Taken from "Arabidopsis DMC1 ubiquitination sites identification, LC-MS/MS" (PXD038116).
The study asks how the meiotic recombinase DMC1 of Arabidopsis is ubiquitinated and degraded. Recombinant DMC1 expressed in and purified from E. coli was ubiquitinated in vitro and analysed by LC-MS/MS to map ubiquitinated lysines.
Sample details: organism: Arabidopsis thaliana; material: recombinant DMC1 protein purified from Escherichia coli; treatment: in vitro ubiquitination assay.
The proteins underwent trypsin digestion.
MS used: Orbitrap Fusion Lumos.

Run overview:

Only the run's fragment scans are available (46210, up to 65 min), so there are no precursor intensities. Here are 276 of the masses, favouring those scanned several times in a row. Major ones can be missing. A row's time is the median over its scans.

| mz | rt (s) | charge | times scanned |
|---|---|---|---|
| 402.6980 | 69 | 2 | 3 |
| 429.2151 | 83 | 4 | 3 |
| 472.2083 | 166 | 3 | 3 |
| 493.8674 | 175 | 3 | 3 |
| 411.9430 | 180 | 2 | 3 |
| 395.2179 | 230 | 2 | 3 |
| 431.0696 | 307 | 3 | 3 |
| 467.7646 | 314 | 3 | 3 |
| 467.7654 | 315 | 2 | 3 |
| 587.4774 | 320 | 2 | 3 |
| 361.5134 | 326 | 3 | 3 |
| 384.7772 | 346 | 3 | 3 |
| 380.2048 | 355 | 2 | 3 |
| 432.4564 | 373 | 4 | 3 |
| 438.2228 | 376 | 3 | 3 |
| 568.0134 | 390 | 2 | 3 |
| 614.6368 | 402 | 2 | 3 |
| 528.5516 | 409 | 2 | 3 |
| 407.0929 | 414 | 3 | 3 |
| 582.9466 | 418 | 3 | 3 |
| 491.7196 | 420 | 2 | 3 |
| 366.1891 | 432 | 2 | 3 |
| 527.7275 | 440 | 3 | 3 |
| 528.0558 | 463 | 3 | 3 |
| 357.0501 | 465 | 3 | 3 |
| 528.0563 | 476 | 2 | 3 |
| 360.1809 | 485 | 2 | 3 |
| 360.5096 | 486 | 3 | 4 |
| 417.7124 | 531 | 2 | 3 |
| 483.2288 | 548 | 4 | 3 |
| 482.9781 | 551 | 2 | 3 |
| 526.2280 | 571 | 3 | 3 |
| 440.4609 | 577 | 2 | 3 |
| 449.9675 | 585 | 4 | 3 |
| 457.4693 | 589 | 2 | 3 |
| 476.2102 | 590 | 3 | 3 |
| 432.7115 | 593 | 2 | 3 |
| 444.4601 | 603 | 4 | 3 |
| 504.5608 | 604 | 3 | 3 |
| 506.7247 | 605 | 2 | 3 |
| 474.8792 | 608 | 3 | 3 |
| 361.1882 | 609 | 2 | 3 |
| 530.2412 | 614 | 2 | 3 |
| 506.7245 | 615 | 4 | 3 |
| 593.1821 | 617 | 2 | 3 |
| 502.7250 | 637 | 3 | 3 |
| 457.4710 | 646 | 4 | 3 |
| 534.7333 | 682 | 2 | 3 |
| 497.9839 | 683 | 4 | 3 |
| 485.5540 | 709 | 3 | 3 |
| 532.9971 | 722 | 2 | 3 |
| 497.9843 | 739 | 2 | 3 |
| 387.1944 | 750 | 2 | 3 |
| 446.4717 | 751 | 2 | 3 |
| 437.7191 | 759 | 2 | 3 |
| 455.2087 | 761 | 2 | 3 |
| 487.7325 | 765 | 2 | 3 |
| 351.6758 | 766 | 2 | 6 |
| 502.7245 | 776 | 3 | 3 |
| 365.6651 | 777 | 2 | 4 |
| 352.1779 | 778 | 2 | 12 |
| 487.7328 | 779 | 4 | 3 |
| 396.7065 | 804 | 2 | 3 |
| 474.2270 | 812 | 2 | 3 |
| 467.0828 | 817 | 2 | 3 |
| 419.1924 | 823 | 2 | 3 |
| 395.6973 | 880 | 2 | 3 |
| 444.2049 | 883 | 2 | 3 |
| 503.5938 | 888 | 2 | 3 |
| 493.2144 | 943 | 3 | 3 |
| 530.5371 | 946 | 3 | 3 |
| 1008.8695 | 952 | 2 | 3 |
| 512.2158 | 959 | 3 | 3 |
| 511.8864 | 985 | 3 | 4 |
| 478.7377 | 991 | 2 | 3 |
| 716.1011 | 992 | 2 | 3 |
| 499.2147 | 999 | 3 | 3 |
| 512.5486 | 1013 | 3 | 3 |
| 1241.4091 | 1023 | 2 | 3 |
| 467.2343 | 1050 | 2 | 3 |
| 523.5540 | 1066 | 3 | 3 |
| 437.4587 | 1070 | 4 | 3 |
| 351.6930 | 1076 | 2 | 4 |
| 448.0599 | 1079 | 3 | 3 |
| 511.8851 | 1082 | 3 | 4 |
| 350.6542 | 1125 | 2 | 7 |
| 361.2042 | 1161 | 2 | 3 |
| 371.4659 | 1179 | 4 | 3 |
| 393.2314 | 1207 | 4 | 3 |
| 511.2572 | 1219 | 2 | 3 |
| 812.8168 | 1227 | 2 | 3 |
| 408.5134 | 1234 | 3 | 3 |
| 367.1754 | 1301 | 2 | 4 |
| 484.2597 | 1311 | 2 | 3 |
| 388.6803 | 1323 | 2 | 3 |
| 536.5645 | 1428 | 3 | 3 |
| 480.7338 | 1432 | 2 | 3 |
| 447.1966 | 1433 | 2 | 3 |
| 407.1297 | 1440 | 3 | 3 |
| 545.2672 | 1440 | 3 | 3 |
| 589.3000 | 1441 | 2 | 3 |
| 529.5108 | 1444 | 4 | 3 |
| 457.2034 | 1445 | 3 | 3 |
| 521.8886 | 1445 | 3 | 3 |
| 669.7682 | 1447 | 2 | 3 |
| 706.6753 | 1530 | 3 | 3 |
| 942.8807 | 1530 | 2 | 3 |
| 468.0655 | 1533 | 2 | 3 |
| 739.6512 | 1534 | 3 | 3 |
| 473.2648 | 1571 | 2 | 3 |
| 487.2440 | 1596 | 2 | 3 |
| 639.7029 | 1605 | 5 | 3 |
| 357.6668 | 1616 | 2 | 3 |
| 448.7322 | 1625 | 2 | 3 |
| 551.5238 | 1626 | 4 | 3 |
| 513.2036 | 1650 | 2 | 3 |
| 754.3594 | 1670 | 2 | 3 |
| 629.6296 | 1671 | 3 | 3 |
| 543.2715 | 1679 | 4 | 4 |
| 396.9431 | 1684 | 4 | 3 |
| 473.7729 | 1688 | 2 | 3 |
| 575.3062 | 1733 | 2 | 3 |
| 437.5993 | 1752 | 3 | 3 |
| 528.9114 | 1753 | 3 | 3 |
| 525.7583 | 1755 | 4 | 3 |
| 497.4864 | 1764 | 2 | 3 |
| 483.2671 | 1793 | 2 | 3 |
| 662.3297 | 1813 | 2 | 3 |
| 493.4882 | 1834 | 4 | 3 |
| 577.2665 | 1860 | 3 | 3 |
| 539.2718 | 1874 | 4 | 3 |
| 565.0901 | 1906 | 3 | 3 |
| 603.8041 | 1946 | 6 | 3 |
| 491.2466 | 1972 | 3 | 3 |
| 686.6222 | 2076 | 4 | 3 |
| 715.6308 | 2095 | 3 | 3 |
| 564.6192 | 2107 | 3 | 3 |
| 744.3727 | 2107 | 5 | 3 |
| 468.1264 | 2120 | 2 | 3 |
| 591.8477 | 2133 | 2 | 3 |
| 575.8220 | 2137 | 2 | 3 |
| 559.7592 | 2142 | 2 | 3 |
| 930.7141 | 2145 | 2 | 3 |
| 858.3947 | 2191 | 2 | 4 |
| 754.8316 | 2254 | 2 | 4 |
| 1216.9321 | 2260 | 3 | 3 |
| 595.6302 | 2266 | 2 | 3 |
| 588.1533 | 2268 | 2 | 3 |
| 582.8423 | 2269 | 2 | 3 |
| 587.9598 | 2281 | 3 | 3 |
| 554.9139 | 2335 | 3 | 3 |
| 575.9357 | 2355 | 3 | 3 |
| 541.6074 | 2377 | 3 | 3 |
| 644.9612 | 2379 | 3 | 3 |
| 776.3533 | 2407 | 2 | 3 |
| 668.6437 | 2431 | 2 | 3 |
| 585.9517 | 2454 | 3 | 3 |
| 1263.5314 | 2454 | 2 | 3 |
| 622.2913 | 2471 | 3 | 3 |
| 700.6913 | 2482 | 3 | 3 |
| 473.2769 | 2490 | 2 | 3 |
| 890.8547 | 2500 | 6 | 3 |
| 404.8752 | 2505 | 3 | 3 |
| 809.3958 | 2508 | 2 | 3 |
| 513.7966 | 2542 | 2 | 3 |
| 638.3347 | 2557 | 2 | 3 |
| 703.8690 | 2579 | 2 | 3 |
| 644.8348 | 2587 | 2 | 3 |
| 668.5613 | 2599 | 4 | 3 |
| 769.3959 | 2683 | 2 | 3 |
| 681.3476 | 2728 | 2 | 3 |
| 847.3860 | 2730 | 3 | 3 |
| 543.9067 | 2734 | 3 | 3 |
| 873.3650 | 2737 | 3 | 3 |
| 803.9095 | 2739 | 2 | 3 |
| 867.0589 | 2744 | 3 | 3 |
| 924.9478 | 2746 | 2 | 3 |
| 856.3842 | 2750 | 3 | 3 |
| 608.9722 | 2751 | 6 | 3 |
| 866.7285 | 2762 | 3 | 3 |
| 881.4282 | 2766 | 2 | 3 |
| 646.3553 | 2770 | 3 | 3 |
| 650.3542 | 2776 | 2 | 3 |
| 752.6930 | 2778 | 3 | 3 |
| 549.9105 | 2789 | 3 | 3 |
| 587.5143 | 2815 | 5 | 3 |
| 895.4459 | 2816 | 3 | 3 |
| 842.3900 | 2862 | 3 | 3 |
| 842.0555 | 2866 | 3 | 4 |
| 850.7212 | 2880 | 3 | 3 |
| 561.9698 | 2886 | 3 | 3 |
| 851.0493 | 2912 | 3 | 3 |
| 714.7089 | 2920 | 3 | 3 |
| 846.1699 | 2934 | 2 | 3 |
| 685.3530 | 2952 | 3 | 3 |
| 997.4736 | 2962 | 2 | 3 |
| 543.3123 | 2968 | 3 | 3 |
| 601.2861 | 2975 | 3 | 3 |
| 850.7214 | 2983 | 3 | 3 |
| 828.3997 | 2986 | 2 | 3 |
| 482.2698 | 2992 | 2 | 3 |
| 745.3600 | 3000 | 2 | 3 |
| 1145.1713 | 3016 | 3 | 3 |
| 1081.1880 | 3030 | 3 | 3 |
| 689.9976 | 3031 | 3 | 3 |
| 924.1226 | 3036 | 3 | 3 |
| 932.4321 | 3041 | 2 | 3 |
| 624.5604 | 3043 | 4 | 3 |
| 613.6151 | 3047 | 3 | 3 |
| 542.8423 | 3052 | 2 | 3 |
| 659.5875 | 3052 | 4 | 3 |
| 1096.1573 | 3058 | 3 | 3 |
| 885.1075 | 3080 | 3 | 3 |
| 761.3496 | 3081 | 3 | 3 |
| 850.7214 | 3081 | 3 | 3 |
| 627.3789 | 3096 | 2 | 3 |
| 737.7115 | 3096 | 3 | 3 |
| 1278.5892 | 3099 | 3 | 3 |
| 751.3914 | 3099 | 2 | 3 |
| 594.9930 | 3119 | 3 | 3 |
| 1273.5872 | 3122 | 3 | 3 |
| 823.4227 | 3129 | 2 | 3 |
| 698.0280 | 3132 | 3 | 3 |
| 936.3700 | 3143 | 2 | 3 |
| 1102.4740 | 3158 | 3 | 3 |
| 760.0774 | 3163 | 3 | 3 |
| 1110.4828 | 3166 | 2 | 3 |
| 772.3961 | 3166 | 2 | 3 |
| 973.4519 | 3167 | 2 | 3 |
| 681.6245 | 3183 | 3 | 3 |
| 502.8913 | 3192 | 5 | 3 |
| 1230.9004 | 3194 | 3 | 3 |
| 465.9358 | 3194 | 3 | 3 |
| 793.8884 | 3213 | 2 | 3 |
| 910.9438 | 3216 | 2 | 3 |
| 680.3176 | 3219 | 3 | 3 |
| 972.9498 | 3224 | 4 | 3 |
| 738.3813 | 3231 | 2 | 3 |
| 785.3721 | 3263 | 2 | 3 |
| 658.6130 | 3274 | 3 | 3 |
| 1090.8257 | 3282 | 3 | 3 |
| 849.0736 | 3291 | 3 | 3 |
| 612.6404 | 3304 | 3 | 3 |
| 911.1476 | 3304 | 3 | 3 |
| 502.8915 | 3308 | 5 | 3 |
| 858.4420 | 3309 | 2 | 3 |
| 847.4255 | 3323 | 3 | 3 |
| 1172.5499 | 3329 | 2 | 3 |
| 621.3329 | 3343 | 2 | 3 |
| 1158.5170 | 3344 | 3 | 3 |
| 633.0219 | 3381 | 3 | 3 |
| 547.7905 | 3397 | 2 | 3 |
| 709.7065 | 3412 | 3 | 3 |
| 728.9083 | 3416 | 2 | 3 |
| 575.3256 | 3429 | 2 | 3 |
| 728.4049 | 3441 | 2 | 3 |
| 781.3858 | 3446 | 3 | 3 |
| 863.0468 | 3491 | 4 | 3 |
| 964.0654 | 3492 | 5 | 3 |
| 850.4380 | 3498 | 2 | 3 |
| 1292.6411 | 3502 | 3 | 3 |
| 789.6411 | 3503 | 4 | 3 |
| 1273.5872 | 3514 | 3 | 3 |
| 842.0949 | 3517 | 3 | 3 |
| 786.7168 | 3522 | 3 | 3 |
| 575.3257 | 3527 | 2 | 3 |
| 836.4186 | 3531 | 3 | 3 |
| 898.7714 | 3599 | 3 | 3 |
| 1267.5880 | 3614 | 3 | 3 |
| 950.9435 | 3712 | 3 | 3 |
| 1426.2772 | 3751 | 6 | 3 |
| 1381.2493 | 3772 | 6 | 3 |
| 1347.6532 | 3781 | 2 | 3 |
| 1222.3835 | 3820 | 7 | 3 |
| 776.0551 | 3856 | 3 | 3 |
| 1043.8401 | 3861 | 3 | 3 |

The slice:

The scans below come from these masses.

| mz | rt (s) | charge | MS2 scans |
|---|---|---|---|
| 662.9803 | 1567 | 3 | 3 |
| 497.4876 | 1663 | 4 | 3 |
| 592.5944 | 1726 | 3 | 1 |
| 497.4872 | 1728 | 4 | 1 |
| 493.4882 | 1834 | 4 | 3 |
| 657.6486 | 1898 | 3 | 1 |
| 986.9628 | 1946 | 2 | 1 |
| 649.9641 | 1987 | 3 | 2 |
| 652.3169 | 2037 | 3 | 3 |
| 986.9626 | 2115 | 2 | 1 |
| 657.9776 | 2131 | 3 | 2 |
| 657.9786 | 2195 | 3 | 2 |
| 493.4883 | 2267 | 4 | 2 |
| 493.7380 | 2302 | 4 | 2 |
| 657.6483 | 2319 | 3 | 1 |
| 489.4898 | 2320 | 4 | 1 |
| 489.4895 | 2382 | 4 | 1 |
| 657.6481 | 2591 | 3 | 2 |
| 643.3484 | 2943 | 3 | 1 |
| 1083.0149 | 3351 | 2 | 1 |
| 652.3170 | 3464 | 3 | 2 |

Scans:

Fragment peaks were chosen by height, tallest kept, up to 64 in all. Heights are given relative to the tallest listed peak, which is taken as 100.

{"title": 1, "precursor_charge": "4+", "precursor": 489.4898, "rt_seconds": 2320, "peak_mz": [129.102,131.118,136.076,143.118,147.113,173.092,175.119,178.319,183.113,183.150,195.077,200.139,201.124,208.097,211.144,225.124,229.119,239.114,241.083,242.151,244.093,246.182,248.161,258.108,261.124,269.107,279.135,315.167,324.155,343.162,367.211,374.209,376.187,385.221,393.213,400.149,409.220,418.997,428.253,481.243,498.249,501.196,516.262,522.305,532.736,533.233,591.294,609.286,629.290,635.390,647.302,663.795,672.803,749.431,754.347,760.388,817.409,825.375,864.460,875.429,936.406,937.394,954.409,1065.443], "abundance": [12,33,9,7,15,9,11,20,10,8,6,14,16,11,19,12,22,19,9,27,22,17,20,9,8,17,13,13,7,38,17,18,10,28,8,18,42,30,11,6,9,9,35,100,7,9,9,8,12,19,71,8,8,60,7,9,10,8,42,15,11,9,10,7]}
Annotation: 129.102 y1-H2O; 147.113 y1; 225.124 b2-NH3; 242.151 b2; 248.161 y2; 258.108 internal EAG; 324.155 y5++; 367.211 y3-H2O; 385.221 y3; 400.149 internal MMH; 409.220 internal GIHT; 481.243 b5-H2O; 498.249 y4-H2O; 501.196 internal MMHT; 516.262 y4; 629.290 y5-H2O; 647.302 y5; 663.795 y11-NH3++; 760.388 y6; 817.409 y7
Candidate peptides:
1. LQEAGIHTC(+71.04)NGLMMHTK (firm)

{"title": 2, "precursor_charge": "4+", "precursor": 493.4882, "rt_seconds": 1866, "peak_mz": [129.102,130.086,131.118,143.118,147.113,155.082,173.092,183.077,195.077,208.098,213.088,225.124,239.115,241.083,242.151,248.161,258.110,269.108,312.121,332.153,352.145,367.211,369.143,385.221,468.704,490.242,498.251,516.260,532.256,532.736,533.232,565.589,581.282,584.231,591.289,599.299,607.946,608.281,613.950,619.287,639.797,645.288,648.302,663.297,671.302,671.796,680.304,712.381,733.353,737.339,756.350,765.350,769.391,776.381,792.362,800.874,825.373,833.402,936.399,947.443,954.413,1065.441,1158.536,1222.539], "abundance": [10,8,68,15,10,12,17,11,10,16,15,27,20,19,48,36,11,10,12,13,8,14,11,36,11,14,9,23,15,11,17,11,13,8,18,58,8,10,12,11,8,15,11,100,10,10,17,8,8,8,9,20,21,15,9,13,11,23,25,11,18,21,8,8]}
Relative to scan 1, this peptide measures about 15.99 Da heavier. Recurring here: scan 1's b2, y1, y2, y3 and y4. Moved by the same mass, divided by the ion's charge: scan 1's y5 to 663.297, y5++ to 332.153, y6 to 776.381, y7 to 833.402.
Annotation: 129.102 y1-H2O; 130.086 y1-NH3; 147.113 y1; 225.124 b2-NH3; 239.115 internal HT; 242.151 b2; 248.161 y2; 258.110 internal QE; 269.108 internal MH; 332.153 y5++; 367.211 y3-H2O; 385.221 y3; 498.251 y4-H2O; 516.260 y4; 599.299 y5-CH4SO; 645.288 y5-H2O; 648.302 y11-CH4SO++; 663.297 y5; 671.302 y11-H2O++; 671.796 y11-NH3++; 680.304 y11++; 712.381 y6-CH4SO; 733.353 y13-CH4SO++; 756.350 y13-H2O++; 765.350 y13++; 776.381 y6; 792.362 y14-NH3++; 800.874 y14++; 833.402 y7; 947.443 y8; 1158.536 y10-CH4SO; 1222.539 y10
Candidate peptides:
1. LQEAGIHTC(+71.04)NGLM(+15.99)MHTK (tentative)
2. LQEAGIHTC(+71.04)NGLMM(+15.99)HTK (speculative)
Positional isomers that this scan does not fully resolve.

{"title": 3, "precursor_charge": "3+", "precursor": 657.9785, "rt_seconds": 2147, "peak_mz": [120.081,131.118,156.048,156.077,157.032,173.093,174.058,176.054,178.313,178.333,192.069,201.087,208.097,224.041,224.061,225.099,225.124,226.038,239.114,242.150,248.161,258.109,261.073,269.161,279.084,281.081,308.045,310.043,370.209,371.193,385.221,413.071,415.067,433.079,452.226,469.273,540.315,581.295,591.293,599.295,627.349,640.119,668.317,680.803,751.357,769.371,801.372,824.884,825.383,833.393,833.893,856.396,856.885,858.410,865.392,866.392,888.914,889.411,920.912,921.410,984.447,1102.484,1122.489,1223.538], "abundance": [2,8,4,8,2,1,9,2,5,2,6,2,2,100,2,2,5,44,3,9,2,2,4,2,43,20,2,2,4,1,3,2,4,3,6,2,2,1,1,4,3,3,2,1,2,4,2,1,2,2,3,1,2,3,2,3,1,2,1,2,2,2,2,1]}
Annotation: 225.124 b2-NH3; 242.150 b2; 248.161 y2; 371.193 b3; 385.221 y3; 680.803 y11++; 769.371 y14-CH4SO++; 801.372 y14++; 833.393 y7; 856.885 y15-H2O++; 920.912 y16-H2O++; 921.410 y16-NH3++; 1122.489 y9; 1223.538 y10
Candidate peptides:
1. LQEAGIHTC(+71.04)N(+0.98)GLMM(+15.99)HTK (tentative)
2. LQEAGIHTC(+71.04)N(+0.98)GLM(+15.99)MHTK (tentative)
Positional isomers that this scan does not fully resolve.

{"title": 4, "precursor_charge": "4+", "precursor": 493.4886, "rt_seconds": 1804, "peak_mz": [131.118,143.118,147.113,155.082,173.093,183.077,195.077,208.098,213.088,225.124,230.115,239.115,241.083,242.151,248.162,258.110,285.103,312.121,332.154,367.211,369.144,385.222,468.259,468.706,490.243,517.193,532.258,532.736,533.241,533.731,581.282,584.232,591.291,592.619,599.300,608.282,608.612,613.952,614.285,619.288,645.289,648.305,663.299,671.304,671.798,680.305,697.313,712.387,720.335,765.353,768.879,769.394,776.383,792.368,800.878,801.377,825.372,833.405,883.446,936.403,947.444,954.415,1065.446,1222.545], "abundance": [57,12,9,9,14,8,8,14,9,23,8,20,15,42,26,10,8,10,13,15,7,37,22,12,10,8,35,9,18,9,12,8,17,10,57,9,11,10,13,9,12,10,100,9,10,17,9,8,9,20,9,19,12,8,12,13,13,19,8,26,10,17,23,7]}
Relative to scan 1, the neutral mass is about 16.00 Da heavier. The peaks in common include scan 1's b2, y1, y2 and y3. Moved by the same mass, divided by the ion's charge: scan 1's y4 to 532.258, y5 to 663.299, y5++ to 332.154, y6 to 776.383, y7 to 833.405.
Annotation: 147.113 y1; 225.124 b2-NH3; 230.115 internal QE-CO; 239.115 internal HT; 242.151 b2; 248.162 y2; 258.110 internal QE; 285.103 internal M(+15.99)H; 332.154 y5++; 367.211 y3-H2O; 385.222 y3; 468.259 y4-CH4SO; 517.193 internal MM(+15.99)HT; 532.258 y4; 599.300 y5-CH4SO; 645.289 y5-H2O; 648.305 y11-CH4SO++; 663.299 y5; 671.304 y11-H2O++; 671.798 y11-NH3++; 680.305 y11++; 712.387 y6-CH4SO; 765.353 y13++; 768.879 y14-CH4SO++; 776.383 y6; 792.368 y14-NH3++; 800.878 y14++; 801.377 y14++ 13C; 833.405 y7; 883.446 y8-CH4SO; 947.444 y8; 1222.545 y10
Candidate peptides:
1. LQEAGIHTC(+71.04)NGLMM(+15.99)HTK (good)

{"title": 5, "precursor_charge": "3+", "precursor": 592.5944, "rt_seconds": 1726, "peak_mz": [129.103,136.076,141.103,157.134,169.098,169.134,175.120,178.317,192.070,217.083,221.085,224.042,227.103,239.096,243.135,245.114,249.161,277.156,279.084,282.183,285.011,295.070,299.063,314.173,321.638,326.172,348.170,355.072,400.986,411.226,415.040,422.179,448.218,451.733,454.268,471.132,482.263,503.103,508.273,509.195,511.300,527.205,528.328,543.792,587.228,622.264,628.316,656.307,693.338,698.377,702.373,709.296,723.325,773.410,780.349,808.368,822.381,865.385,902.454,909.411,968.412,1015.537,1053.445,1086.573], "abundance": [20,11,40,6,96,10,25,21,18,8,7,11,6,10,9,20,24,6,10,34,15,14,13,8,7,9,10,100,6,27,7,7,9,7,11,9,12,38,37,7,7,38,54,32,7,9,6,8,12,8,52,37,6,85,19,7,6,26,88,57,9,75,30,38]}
Annotation: 175.120 y1; 448.218 y4; 509.195 b5-H2O; 527.205 b5; 622.264 y5; 709.296 y6; 723.325 b7; 780.349 b8; 808.368 y7; 865.385 y8; 968.412 b10; 1053.445 y10
Candidate peptides:
1. HGASC(+71.04)PVGMGVSC(+71.04)SADR (firm)

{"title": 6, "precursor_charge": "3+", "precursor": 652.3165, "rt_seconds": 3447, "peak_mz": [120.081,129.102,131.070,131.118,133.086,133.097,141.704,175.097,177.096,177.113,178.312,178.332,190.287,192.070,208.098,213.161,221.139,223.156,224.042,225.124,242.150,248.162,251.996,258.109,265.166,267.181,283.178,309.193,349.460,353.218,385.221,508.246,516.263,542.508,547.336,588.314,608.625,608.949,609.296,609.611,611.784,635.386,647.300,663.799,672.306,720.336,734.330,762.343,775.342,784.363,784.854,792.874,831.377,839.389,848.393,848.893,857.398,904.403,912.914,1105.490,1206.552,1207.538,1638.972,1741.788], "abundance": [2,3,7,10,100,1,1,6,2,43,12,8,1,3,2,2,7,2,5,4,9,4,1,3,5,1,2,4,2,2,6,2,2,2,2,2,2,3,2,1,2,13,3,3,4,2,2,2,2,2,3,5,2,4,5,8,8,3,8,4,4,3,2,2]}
Same neutral mass as scan 1, at another charge, but 19 min later. Shared peaks include scan 1's b2, y2, y3, y4 and y5.
Annotation: 129.102 y1-H2O; 225.124 b2-NH3; 242.150 b2; 248.162 y2; 258.109 internal EAG; 385.221 y3; 516.263 y4; 647.300 y5; 663.799 y11-NH3++; 672.306 y11++; 720.336 b13++; 784.363 y14-NH3++; 792.874 y14++; 848.393 y15-H2O++; 848.893 y15-NH3++; 857.398 y15++; 912.914 y16-NH3++; 1105.490 y9; 1206.552 y10
Candidate peptides:
1. LQEAGIHTC(+71.04)NGLMMHTK (firm)

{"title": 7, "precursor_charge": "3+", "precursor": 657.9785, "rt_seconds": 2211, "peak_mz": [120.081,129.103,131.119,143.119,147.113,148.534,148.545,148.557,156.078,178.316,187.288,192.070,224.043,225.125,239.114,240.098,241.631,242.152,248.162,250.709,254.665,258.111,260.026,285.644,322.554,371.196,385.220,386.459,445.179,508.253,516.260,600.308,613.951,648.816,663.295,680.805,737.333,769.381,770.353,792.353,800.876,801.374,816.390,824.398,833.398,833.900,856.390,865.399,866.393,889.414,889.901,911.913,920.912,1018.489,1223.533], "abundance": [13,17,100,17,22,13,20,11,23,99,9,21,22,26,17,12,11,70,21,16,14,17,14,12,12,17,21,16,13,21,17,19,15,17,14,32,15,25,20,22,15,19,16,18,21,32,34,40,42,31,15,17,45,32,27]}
Relative to scan 4, this peptide measures about 0.99 Da heavier. The peaks in common include that scan's b2, y1, y2, y3, y5 and y7. Shifted by that mass, divided by the ion's charge: that scan's y10 to 1223.533, y11++ to 680.805, y14++ to 801.374.
Annotation: 129.103 y1-H2O; 147.113 y1; 225.125 b2-NH3; 240.098 internal EAG-H2O; 242.152 b2; 248.162 y2; 258.111 internal EAG; 371.196 b3; 385.220 y3; 516.260 y4; 663.295 y5; 680.805 y11++; 737.333 y12++; 792.353 y14-H2O++; 801.374 y14++; 816.390 y7-NH3; 833.398 y7; 920.912 y16-H2O++; 1223.533 y10
Candidate peptides:
1. LQEAGIHTC(+71.04)N(+0.98)GLM(+15.99)MHTK (good)
2. LQEAGIHTC(+71.04)N(+0.98)GLMM(+15.99)HTK (speculative)
Positional isomers that this scan does not fully resolve.

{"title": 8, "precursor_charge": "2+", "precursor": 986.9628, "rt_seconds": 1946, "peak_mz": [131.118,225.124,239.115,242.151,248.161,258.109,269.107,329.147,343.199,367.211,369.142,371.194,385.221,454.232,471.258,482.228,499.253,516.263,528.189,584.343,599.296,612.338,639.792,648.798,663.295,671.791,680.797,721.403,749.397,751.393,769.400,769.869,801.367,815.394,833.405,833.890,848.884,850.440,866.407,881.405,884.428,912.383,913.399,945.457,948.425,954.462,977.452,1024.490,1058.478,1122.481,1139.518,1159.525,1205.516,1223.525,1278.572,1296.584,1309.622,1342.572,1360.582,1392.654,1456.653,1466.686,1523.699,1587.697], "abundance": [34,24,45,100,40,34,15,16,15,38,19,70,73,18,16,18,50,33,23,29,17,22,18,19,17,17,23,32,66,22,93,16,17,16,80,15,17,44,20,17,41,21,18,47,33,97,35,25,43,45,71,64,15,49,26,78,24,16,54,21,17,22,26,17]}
Annotation: 225.124 b2-NH3; 239.115 internal HT; 242.151 b2; 248.161 y2; 258.109 internal QE; 269.107 internal MH; 329.147 internal QEA; 343.199 a3; 367.211 y3-H2O; 371.194 b3; 385.221 y3; 471.258 a5; 482.228 b5-NH3; 499.253 b5; 516.263 y4; 528.189 internal HTC(+71.04)N(+0.98); 584.343 a6; 599.296 y5-CH4SO; 612.338 b6; 648.798 y11-CH4SO++; 663.295 y5; 671.791 y11-H2O++; 680.797 y11++; 721.403 a7; 749.397 b7; 769.400 y7-CH4SO; 801.367 y14++; 815.394 y7-H2O; 833.405 y7; 850.440 b8; 884.428 y8-CH4SO; 913.399 b16++; 948.425 y8; 954.462 p-CH4SO++; 977.452 p-H2O++; 1024.490 b9; 1058.478 y9-CH4SO; 1122.481 y9; 1139.518 b10; 1159.525 y10-CH4SO; 1205.516 y10-H2O; 1223.525 y10; 1296.584 y11-CH4SO; 1309.622 b12; 1342.572 y11-H2O; 1360.582 y11; 1392.654 b13-CH4SO; 1456.653 b13; 1466.686 y13-CH4SO; 1523.699 b14-CH4SO; 1587.697 b14
Candidate peptides:
1. LQEAGIHTC(+71.04)N(+0.98)GLM(+15.99)MHTK isolated at M+1 (good)

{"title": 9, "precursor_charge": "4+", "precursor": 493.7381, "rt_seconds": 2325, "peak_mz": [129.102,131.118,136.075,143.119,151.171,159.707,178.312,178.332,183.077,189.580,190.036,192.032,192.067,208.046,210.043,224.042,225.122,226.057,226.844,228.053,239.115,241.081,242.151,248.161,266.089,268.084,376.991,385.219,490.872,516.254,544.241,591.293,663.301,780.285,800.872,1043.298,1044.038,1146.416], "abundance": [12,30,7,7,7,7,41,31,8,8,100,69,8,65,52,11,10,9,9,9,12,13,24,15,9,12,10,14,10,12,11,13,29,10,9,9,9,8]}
Annotation: 129.102 y1-H2O; 225.122 b2-NH3; 242.151 b2; 248.161 y2; 385.219 y3; 516.254 y4; 663.301 y5; 800.872 y14++
Candidate peptides:
1. LQEAGIHTC(+71.04)NGLM(+15.99)MHTK isolated at M+1 (fair)
2. LQEAGIHTC(+71.04)NGLMM(+15.99)HTK isolated at M+1 (speculative)
Positional isomers that this scan does not fully resolve.

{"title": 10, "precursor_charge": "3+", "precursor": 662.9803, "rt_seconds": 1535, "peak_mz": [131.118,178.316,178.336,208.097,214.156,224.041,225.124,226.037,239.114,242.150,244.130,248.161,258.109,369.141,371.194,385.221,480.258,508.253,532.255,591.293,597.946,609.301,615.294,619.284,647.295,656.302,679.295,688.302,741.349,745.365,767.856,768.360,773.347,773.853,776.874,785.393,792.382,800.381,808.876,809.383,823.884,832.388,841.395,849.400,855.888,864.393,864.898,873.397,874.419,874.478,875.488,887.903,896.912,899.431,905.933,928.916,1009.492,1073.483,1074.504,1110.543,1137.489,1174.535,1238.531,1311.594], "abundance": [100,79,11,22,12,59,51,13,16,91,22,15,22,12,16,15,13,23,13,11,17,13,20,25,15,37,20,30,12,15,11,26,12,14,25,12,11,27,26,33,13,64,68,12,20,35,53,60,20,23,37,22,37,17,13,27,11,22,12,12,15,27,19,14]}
Against scan 4, the neutral mass is about 15.99 Da heavier. Shared peaks include that scan's b2, y2, y3 and y4. Shifted by that mass, divided by the ion's charge: that scan's y5 to 679.295, y6 to 792.382, y7 to 849.400, y10 to 1238.531, y11++ to 688.302.
Annotation: 214.156 a2; 225.124 b2-NH3; 242.150 b2; 248.161 y2; 258.109 internal EAG; 371.194 b3; 385.221 y3; 532.255 y4; 615.294 y5-CH4SO; 656.302 y11-CH4SO++; 679.295 y5; 688.302 y11++; 773.347 y13++; 773.853 y13++ 13C; 776.874 y14-CH4SO++; 792.382 y6; 808.876 y14++; 809.383 y14++ 13C; 841.395 y15-CH4SO++; 849.400 y7; 864.393 y15-H2O++; 864.898 y15-H2O++ 13C; 873.397 y15++; 928.916 y16-NH3++; 1073.483 y9-CH4SO; 1137.489 y9; 1174.535 y10-CH4SO; 1238.531 y10; 1311.594 y11-CH4SO
Candidate peptides:
1. LQEAGIHTC(+71.04)NGLM(+15.99)M(+15.99)HTK (firm)

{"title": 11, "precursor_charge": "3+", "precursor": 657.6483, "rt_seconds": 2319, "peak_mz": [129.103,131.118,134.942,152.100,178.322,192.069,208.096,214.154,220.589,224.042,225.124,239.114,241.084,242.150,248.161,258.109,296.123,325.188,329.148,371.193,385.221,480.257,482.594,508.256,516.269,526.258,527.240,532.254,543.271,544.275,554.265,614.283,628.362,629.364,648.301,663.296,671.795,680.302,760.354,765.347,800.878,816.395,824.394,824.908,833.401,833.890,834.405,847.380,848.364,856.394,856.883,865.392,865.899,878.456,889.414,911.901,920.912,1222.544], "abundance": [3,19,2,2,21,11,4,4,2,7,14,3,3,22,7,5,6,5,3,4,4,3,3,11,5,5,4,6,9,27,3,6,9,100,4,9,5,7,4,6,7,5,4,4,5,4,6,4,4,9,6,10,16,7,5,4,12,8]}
The same neutral mass as scan 4, in a different charge state, but 9 min later. Recurring here: scan 4's y3, y4, y5, y7, y10, y11++, y13++ and y14++.
Annotation: 129.103 y1-H2O; 214.154 a2; 225.124 b2-NH3; 242.150 b2; 248.161 y2; 258.109 internal EAG; 329.148 internal QEA; 371.193 b3; 385.221 y3; 532.254 y4; 648.301 y11-CH4SO++; 663.296 y5; 671.795 y11-NH3++; 680.302 y11++; 765.347 y13++; 800.878 y14++; 833.401 y7; 856.394 y15-H2O++; 856.883 y15-NH3++; 865.392 y15++; 865.899 y15++ 13C; 920.912 y16-NH3++; 1222.544 y10
Candidate peptides:
1. LQEAGIHTC(+71.04)NGLMM(+15.99)HTK (fair)
2. LQEAGIHTC(+71.04)NGLM(+15.99)MHTK (speculative)
Positional isomers that this scan does not fully resolve.

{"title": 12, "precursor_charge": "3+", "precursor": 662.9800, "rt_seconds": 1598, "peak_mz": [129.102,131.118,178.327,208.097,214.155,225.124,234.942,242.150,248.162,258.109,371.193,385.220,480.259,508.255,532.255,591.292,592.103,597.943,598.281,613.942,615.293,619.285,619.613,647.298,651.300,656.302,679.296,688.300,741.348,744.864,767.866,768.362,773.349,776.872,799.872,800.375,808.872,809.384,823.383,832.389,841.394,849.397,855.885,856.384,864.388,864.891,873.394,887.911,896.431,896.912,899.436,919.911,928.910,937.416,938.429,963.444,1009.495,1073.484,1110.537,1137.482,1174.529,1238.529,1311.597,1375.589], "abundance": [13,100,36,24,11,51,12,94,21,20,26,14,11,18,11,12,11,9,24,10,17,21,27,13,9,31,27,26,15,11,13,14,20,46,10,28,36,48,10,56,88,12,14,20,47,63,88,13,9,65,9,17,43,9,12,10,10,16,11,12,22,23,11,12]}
The same precursor as scan 10. The peaks in common include that scan's y5, y7, y9, y10, y11++, y13++, y14++ and y15++.
Annotation: 129.102 y1-H2O; 214.155 a2; 225.124 b2-NH3; 242.150 b2; 248.162 y2; 258.109 internal QE; 371.193 b3; 385.220 y3; 532.255 y4; 598.281 b11++; 615.293 y5-CH4SO; 656.302 y11-CH4SO++; 679.296 y5; 688.300 y11++; 773.349 y13++; 776.872 y14-CH4SO++; 799.872 y14-H2O++; 808.872 y14++; 841.394 y15-CH4SO++; 849.397 y7; 864.388 y15-H2O++; 864.891 y15-H2O++ 13C; 873.394 y15++; 899.436 y8-CH4SO; 928.910 y16-NH3++; 937.416 y16++; 963.444 y8; 1073.484 y9-CH4SO; 1137.482 y9; 1174.529 y10-CH4SO; 1238.529 y10; 1311.597 y11-CH4SO; 1375.589 y11
Candidate peptides:
1. LQEAGIHTC(+71.04)NGLM(+15.99)M(+15.99)HTK (firm)

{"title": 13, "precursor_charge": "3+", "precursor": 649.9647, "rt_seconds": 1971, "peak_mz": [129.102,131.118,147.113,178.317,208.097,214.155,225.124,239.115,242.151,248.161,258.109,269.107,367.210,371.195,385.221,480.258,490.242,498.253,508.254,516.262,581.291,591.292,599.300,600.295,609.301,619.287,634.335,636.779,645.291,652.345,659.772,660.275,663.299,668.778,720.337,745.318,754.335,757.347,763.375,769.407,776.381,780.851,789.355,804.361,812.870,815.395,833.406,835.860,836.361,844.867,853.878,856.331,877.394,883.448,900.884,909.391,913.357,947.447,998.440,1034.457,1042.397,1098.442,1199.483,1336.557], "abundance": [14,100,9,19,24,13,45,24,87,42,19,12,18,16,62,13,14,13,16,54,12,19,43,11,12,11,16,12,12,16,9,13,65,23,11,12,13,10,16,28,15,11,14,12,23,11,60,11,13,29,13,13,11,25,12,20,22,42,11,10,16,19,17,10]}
Relative to scan 4, this peptide measures about 23.05 Da lighter. Recurring here: that scan's b2, y1, y2, y3, y5, y6, y7 and y8. Shifted by that mass, divided by the ion's charge: that scan's y10 to 1199.483, y11++ to 668.778, y14++ to 789.355.
Annotation: 129.102 y1-H2O; 147.113 y1; 214.155 a2; 225.124 b2-NH3; 239.115 internal HT; 242.151 b2; 248.161 y2; 258.109 internal QE; 269.107 internal MH; 367.210 y3-H2O; 371.195 b3; 385.221 y3; 498.253 y4-H2O; 516.262 y4; 599.300 y5-CH4SO; 636.779 y11-CH4SO++; 645.291 y5-H2O; 659.772 y11-H2O++; 660.275 y11-NH3++; 663.299 y5; 668.778 y11++; 745.318 y13-NH3++; 757.347 y14-CH4SO++; 769.407 y7-CH4SO; 776.381 y6; 789.355 y14++; 815.395 y7-H2O; 833.406 y7; 844.867 y15-H2O++; 853.878 y15++; 883.448 y8-CH4SO; 909.391 y16-NH3++; 947.447 y8; 1098.442 y9; 1199.483 y10; 1336.557 y11
Candidate peptides:
1. LQEAGIHTC(+47.98)NGLM(+15.99)MHTK (good)

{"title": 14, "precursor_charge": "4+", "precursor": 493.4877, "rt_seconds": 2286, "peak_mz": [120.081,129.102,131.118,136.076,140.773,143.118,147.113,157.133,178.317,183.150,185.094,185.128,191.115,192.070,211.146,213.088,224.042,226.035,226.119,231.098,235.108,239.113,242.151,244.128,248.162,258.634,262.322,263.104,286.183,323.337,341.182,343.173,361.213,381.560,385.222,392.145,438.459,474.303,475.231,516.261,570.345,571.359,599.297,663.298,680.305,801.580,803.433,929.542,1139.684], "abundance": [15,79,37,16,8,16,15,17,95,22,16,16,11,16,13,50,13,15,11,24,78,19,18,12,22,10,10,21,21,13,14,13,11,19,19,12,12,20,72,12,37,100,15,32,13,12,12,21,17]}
Same precursor as scan 4, but 8 min later. A modification may sit on another residue here, which would move the fragments between the two sites. Shared peaks include scan 4's b2, y1, y2, y3, y5 and y11++.
Annotation: 129.102 y1-H2O; 147.113 y1; 242.151 b2; 248.162 y2; 258.634 y4++; 385.222 y3; 516.261 y4; 599.297 y5-CH4SO; 663.298 y5; 680.305 y11++
Candidate peptides:
1. LQEAGIHTC(+71.04)NGLM(+15.99)MHTK (good)

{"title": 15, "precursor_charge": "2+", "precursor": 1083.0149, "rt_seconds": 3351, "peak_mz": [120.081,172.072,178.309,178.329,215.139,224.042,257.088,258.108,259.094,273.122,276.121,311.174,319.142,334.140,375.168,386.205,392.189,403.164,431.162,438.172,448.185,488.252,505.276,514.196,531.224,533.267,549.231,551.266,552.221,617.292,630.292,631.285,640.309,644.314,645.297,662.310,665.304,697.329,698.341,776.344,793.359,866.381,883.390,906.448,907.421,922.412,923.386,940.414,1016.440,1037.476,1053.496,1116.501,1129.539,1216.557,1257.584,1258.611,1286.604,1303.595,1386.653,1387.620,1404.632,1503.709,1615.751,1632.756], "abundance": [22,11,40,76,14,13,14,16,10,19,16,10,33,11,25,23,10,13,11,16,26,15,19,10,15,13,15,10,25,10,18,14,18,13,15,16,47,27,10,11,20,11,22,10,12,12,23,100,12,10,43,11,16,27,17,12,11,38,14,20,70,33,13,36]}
Annotation: 120.081 imm F; 172.072 internal NG; 215.139 b2; 258.108 y2-H2O; 259.094 y2-NH3; 273.122 internal TNG; 276.121 y2; 311.174 b3-H2O; 319.142 internal NGF; 334.140 internal GFE; 386.205 b4; 438.172 internal EGHN; 448.185 internal NGFE; 505.276 a5; 533.267 b5; 640.309 y5; 644.314 b6-H2O; 645.297 b6-NH3; 662.310 b6; 697.329 y6; 883.390 y8; 922.412 y9-H2O; 923.386 y9-NH3; 940.414 y9; 1053.496 y10; 1216.557 y11; 1303.595 y12; 1386.653 y13-H2O; 1387.620 y13-NH3; 1404.632 y13; 1503.709 y14; 1615.751 y15-NH3; 1632.756 y15
Candidate peptides:
1. LTNGFEVTSYIGGEGHNLQE (firm)

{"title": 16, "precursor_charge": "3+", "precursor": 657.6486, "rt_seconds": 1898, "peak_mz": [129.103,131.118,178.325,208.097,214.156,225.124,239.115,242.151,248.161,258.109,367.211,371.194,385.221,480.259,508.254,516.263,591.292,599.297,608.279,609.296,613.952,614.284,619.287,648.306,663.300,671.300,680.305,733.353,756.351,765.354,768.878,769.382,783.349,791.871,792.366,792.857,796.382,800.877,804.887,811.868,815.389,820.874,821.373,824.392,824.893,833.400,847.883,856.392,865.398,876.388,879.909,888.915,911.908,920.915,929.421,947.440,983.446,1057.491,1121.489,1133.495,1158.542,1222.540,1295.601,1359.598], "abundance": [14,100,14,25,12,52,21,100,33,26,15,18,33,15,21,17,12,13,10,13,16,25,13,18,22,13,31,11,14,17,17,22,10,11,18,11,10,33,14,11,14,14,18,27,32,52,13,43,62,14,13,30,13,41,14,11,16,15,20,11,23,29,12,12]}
The same neutral mass as scan 4, in a different charge state, but 2 min later. A modification may sit on another residue here, which would move the fragments between the two sites. The peaks in common include that scan's y3, y5, y7, y8, y10, y11++, y13++ and y14++.
Annotation: 129.103 y1-H2O; 214.156 a2; 225.124 b2-NH3; 239.115 internal HT; 242.151 b2; 248.161 y2; 258.109 internal QE; 367.211 y3-H2O; 371.194 b3; 385.221 y3; 516.263 y4; 599.297 y5-CH4SO; 648.306 y11-CH4SO++; 663.300 y5; 671.300 y11-H2O++; 680.305 y11++; 733.353 y13-CH4SO++; 756.351 y13-H2O++; 765.354 y13++; 768.878 y14-CH4SO++; 769.382 y14-CH4SO++ 13C; 791.871 y14-H2O++; 792.366 y14-NH3++; 800.877 y14++; 815.389 y7-H2O; 833.400 y7; 856.392 y15-H2O++; 865.398 y15++; 920.915 y16-NH3++; 929.421 y16++; 947.440 y8; 1057.491 y9-CH4SO; 1121.489 y9; 1158.542 y10-CH4SO; 1222.540 y10; 1295.601 y11-CH4SO; 1359.598 y11
Candidate peptides:
1. LQEAGIHTC(+71.04)NGLM(+15.99)MHTK (good)
2. LQEAGIHTC(+71.04)NGLMM(+15.99)HTK (speculative)
Positional isomers that this scan does not fully resolve.

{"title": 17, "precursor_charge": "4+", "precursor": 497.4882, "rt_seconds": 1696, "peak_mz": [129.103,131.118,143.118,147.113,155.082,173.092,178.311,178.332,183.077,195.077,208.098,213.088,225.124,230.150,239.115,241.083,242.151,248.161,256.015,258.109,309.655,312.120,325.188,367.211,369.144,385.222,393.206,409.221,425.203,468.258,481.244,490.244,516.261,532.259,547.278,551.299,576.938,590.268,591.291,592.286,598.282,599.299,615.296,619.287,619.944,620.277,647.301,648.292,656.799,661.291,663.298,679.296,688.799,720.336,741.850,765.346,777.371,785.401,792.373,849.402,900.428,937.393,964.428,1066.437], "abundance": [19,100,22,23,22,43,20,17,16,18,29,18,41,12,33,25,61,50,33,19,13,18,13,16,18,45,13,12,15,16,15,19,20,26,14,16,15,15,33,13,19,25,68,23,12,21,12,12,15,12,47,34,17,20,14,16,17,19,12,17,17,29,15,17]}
Same neutral mass as scan 10, in a different charge state, but 3 min later. Recurring here: scan 10's b2, y2, y3, y4, y5, y6 and y7.
Annotation: 129.103 y1-H2O; 147.113 y1; 225.124 b2-NH3; 230.150 y2-H2O; 242.151 b2; 248.161 y2; 258.109 internal EAG; 367.211 y3-H2O; 385.222 y3; 393.206 y7-CH4SO++; 409.221 internal GIHT; 425.203 y7++; 468.258 y4-CH4SO; 481.244 b5-H2O; 532.259 y4; 598.282 b11++; 615.296 y5-CH4SO; 679.296 y5; 785.401 y7-CH4SO; 792.373 y6; 849.402 y7
Candidate peptides:
1. LQEAGIHTC(+71.04)NGLM(+15.99)M(+15.99)HTK (firm)

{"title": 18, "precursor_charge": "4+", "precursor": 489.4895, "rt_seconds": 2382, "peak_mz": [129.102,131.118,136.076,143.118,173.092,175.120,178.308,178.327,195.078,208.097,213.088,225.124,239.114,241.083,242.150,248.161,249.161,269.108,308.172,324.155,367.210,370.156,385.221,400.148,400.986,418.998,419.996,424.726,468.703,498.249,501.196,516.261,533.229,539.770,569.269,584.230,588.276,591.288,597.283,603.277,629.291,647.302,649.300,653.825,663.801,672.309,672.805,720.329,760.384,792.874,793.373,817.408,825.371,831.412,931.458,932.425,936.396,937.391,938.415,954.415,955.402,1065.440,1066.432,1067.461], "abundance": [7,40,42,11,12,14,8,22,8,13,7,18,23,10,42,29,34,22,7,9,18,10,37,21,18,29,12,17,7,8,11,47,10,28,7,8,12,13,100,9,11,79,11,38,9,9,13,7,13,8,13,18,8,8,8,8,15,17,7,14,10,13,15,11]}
Same precursor as scan 1. The peaks in common include scan 1's b2, y2, y3, y4, y5, y5++, y6 and y7.
Annotation: 129.102 y1-H2O; 225.124 b2-NH3; 242.150 b2; 248.161 y2; 308.172 internal GIH; 324.155 y5++; 367.210 y3-H2O; 370.156 internal MHT; 385.221 y3; 400.148 internal MMH; 498.249 y4-H2O; 501.196 internal MMHT; 516.261 y4; 629.291 y5-H2O; 647.302 y5; 672.309 y11++; 672.805 y11++ 13C; 760.384 y6; 792.874 y14++; 793.373 y14++ 13C; 817.408 y7; 931.458 y8
Candidate peptides:
1. LQEAGIHTC(+71.04)NGLMMHTK (firm)

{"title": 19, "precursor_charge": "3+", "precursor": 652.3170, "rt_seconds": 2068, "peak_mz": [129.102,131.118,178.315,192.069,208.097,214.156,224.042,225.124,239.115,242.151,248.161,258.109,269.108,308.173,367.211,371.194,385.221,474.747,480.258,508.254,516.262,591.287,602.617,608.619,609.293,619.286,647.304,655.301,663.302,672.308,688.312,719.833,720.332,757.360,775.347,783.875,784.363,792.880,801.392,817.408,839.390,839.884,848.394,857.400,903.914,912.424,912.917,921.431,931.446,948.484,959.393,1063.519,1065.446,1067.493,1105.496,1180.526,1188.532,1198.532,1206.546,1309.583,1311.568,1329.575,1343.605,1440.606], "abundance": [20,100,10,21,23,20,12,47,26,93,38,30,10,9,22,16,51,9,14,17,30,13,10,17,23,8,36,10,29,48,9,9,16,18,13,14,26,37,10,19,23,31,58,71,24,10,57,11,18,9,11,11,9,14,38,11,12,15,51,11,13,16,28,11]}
Same neutral mass as scan 18, at another charge, but 5 min earlier. Shared peaks include scan 18's y2, y3, y4, y5, y7, y8, y11++ and y14++.
Annotation: 129.102 y1-H2O; 214.156 a2; 225.124 b2-NH3; 239.115 internal HT; 242.151 b2; 248.161 y2; 258.109 internal QE; 269.108 internal MH; 308.173 internal GIH; 367.211 y3-H2O; 371.194 b3; 385.221 y3; 516.262 y4; 647.304 y5; 663.302 y11-H2O++; 672.308 y11++; 757.360 y13++; 783.875 y14-H2O++; 784.363 y14-NH3++; 792.880 y14++; 817.408 y7; 848.394 y15-H2O++; 857.400 y15++; 912.424 y16-H2O++; 912.917 y16-NH3++; 921.431 y16++; 931.446 y8; 1105.496 y9; 1188.532 y10-H2O; 1206.546 y10; 1343.605 y11
Candidate peptides:
1. LQEAGIHTC(+71.04)NGLMMHTK (firm)

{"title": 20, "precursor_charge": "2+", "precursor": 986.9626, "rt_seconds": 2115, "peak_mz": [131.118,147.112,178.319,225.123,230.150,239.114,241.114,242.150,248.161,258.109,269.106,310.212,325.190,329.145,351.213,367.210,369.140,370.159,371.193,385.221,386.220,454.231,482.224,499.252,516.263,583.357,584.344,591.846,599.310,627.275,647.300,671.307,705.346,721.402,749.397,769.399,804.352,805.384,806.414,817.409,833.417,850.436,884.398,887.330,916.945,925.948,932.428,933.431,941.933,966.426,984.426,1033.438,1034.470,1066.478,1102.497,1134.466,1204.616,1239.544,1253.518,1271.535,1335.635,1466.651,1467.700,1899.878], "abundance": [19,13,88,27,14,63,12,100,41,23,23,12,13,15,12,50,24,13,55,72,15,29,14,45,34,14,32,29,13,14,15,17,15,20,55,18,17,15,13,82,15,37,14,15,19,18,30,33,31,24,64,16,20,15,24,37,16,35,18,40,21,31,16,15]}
Annotation: 147.112 y1; 225.123 b2-NH3; 230.150 y2-H2O; 242.150 b2; 248.161 y2; 258.109 internal EAG; 329.145 internal QEA; 367.210 y3-H2O; 371.193 b3; 385.221 y3; 482.224 b5-NH3; 499.252 b5; 516.263 y4; 721.402 a7; 749.397 b7; 769.399 y7-CH4SO; 850.436 b8
Candidate peptides:
1. LQEAGIHTC(+71.04)N(+0.98)GLM(+15.99)MHTK isolated at M+1 (good)

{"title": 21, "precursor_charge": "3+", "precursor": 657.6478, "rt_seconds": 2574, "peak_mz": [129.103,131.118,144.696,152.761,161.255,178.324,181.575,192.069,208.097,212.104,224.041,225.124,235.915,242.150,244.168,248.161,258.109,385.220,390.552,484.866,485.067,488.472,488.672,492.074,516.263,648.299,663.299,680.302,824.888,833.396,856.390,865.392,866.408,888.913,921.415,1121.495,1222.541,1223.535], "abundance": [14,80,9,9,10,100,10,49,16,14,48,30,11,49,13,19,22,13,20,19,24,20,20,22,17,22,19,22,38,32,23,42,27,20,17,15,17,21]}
The same neutral mass as scan 14, at another charge, but 5 min later. The peaks in common include scan 14's b2, y2, y3, y4, y5 and y11++.
Annotation: 129.103 y1-H2O; 225.124 b2-NH3; 242.150 b2; 248.161 y2; 258.109 internal EAG; 385.220 y3; 516.263 y4; 648.299 y11-CH4SO++; 663.299 y5; 680.302 y11++; 833.396 y7; 856.390 y15-H2O++; 865.392 y15++; 1121.495 y9; 1222.541 y10; 1223.535 y10 13C
Candidate peptides:
1. LQEAGIHTC(+71.04)NGLM(+15.99)MHTK (good)
2. LQEAGIHTC(+71.04)NGLMM(+15.99)HTK (speculative)
Positional isomers that this scan does not fully resolve.

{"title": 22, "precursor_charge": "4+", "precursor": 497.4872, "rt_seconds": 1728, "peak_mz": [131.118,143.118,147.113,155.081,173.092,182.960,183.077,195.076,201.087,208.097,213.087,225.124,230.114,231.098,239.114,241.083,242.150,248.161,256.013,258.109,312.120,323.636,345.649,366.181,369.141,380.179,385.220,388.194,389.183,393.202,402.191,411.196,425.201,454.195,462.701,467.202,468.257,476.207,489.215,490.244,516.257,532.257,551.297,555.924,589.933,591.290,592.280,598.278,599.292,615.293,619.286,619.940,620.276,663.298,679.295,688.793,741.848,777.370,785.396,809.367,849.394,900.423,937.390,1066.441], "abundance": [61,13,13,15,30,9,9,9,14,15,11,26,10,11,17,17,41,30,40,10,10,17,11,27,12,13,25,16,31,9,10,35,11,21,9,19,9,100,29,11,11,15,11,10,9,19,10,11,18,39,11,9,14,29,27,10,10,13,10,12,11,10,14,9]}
The same neutral mass as scan 10, in a different charge state, but 3 min later. The peaks in common include that scan's b2, y2, y3, y4, y5 and y7.
Annotation: 147.113 y1; 225.124 b2-NH3; 242.150 b2; 248.161 y2; 385.220 y3; 393.202 y7-CH4SO++; 425.201 y7++; 468.257 y4-CH4SO; 532.257 y4; 598.278 b11++; 615.293 y5-CH4SO; 679.295 y5; 785.396 y7-CH4SO; 849.394 y7
Candidate peptides:
1. LQEAGIHTC(+71.04)NGLM(+15.99)M(+15.99)HTK (firm)

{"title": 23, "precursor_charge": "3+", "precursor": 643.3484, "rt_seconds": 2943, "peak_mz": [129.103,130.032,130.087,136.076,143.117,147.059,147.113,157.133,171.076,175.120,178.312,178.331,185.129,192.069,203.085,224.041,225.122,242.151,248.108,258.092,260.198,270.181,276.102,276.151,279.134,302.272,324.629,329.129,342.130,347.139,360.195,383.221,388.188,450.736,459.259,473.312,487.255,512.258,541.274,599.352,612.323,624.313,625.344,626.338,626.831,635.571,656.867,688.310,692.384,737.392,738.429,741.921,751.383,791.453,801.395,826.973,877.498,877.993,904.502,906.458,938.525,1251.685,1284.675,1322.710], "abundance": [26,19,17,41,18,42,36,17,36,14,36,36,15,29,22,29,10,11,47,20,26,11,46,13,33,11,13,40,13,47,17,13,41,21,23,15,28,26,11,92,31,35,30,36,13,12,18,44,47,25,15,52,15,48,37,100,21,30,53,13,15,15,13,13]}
Annotation: 129.103 y1-H2O; 130.087 y1-NH3; 147.059 a1; 147.113 y1; 242.151 internal VAA; 248.108 a2; 258.092 b2-H2O; 260.198 y2; 270.181 internal AVV; 276.102 b2; 329.129 b3-H2O; 347.139 b3; 473.312 y5; 599.352 y12++; 656.867 y13++; 692.384 y14++; 741.921 y15++; 791.453 y16++; 826.973 y17++; 877.498 y18++; 877.993 y18++ 13C
Candidate peptides:
1. C(+71.04)TAVVADVRDPASVAAAIK (firm)

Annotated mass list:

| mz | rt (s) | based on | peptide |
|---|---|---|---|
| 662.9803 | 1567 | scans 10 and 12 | LQEAGIHTC(+71.04)NGLM(+15.99)M(+15.99)HTK |
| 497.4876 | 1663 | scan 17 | LQEAGIHTC(+71.04)NGLM(+15.99)M(+15.99)HTK |
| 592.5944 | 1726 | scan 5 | HGASC(+71.04)PVGMGVSC(+71.04)SADR |
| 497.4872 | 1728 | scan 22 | LQEAGIHTC(+71.04)NGLM(+15.99)M(+15.99)HTK |
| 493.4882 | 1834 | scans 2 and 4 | LQEAGIHTC(+71.04)NGLMM(+15.99)HTK |
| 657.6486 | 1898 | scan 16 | LQEAGIHTC(+71.04)NGLM(+15.99)MHTK (site uncertain) |
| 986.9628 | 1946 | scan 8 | LQEAGIHTC(+71.04)N(+0.98)GLM(+15.99)MHTK isolated at M+1 |
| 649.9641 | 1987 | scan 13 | LQEAGIHTC(+47.98)NGLM(+15.99)MHTK |
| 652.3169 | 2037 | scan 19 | LQEAGIHTC(+71.04)NGLMMHTK |
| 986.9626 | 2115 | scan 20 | LQEAGIHTC(+71.04)N(+0.98)GLM(+15.99)MHTK isolated at M+1 |
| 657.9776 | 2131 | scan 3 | LQEAGIHTC(+71.04)N(+0.98)GLMM(+15.99)HTK (only a guess) |
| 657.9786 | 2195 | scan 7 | LQEAGIHTC(+71.04)N(+0.98)GLM(+15.99)MHTK (site uncertain) |
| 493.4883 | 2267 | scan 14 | LQEAGIHTC(+71.04)NGLM(+15.99)MHTK |
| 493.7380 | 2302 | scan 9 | LQEAGIHTC(+71.04)NGLM(+15.99)MHTK isolated at M+1 (site uncertain) |
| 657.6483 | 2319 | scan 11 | LQEAGIHTC(+71.04)NGLMM(+15.99)HTK (site uncertain) |
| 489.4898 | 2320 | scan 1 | LQEAGIHTC(+71.04)NGLMMHTK |
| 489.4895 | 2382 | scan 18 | LQEAGIHTC(+71.04)NGLMMHTK |
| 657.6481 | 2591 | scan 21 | LQEAGIHTC(+71.04)NGLM(+15.99)MHTK (site uncertain) |
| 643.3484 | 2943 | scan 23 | C(+71.04)TAVVADVRDPASVAAAIK |
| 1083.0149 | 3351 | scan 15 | LTNGFEVTSYIGGEGHNLQE |
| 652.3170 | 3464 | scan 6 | LQEAGIHTC(+71.04)NGLMMHTK |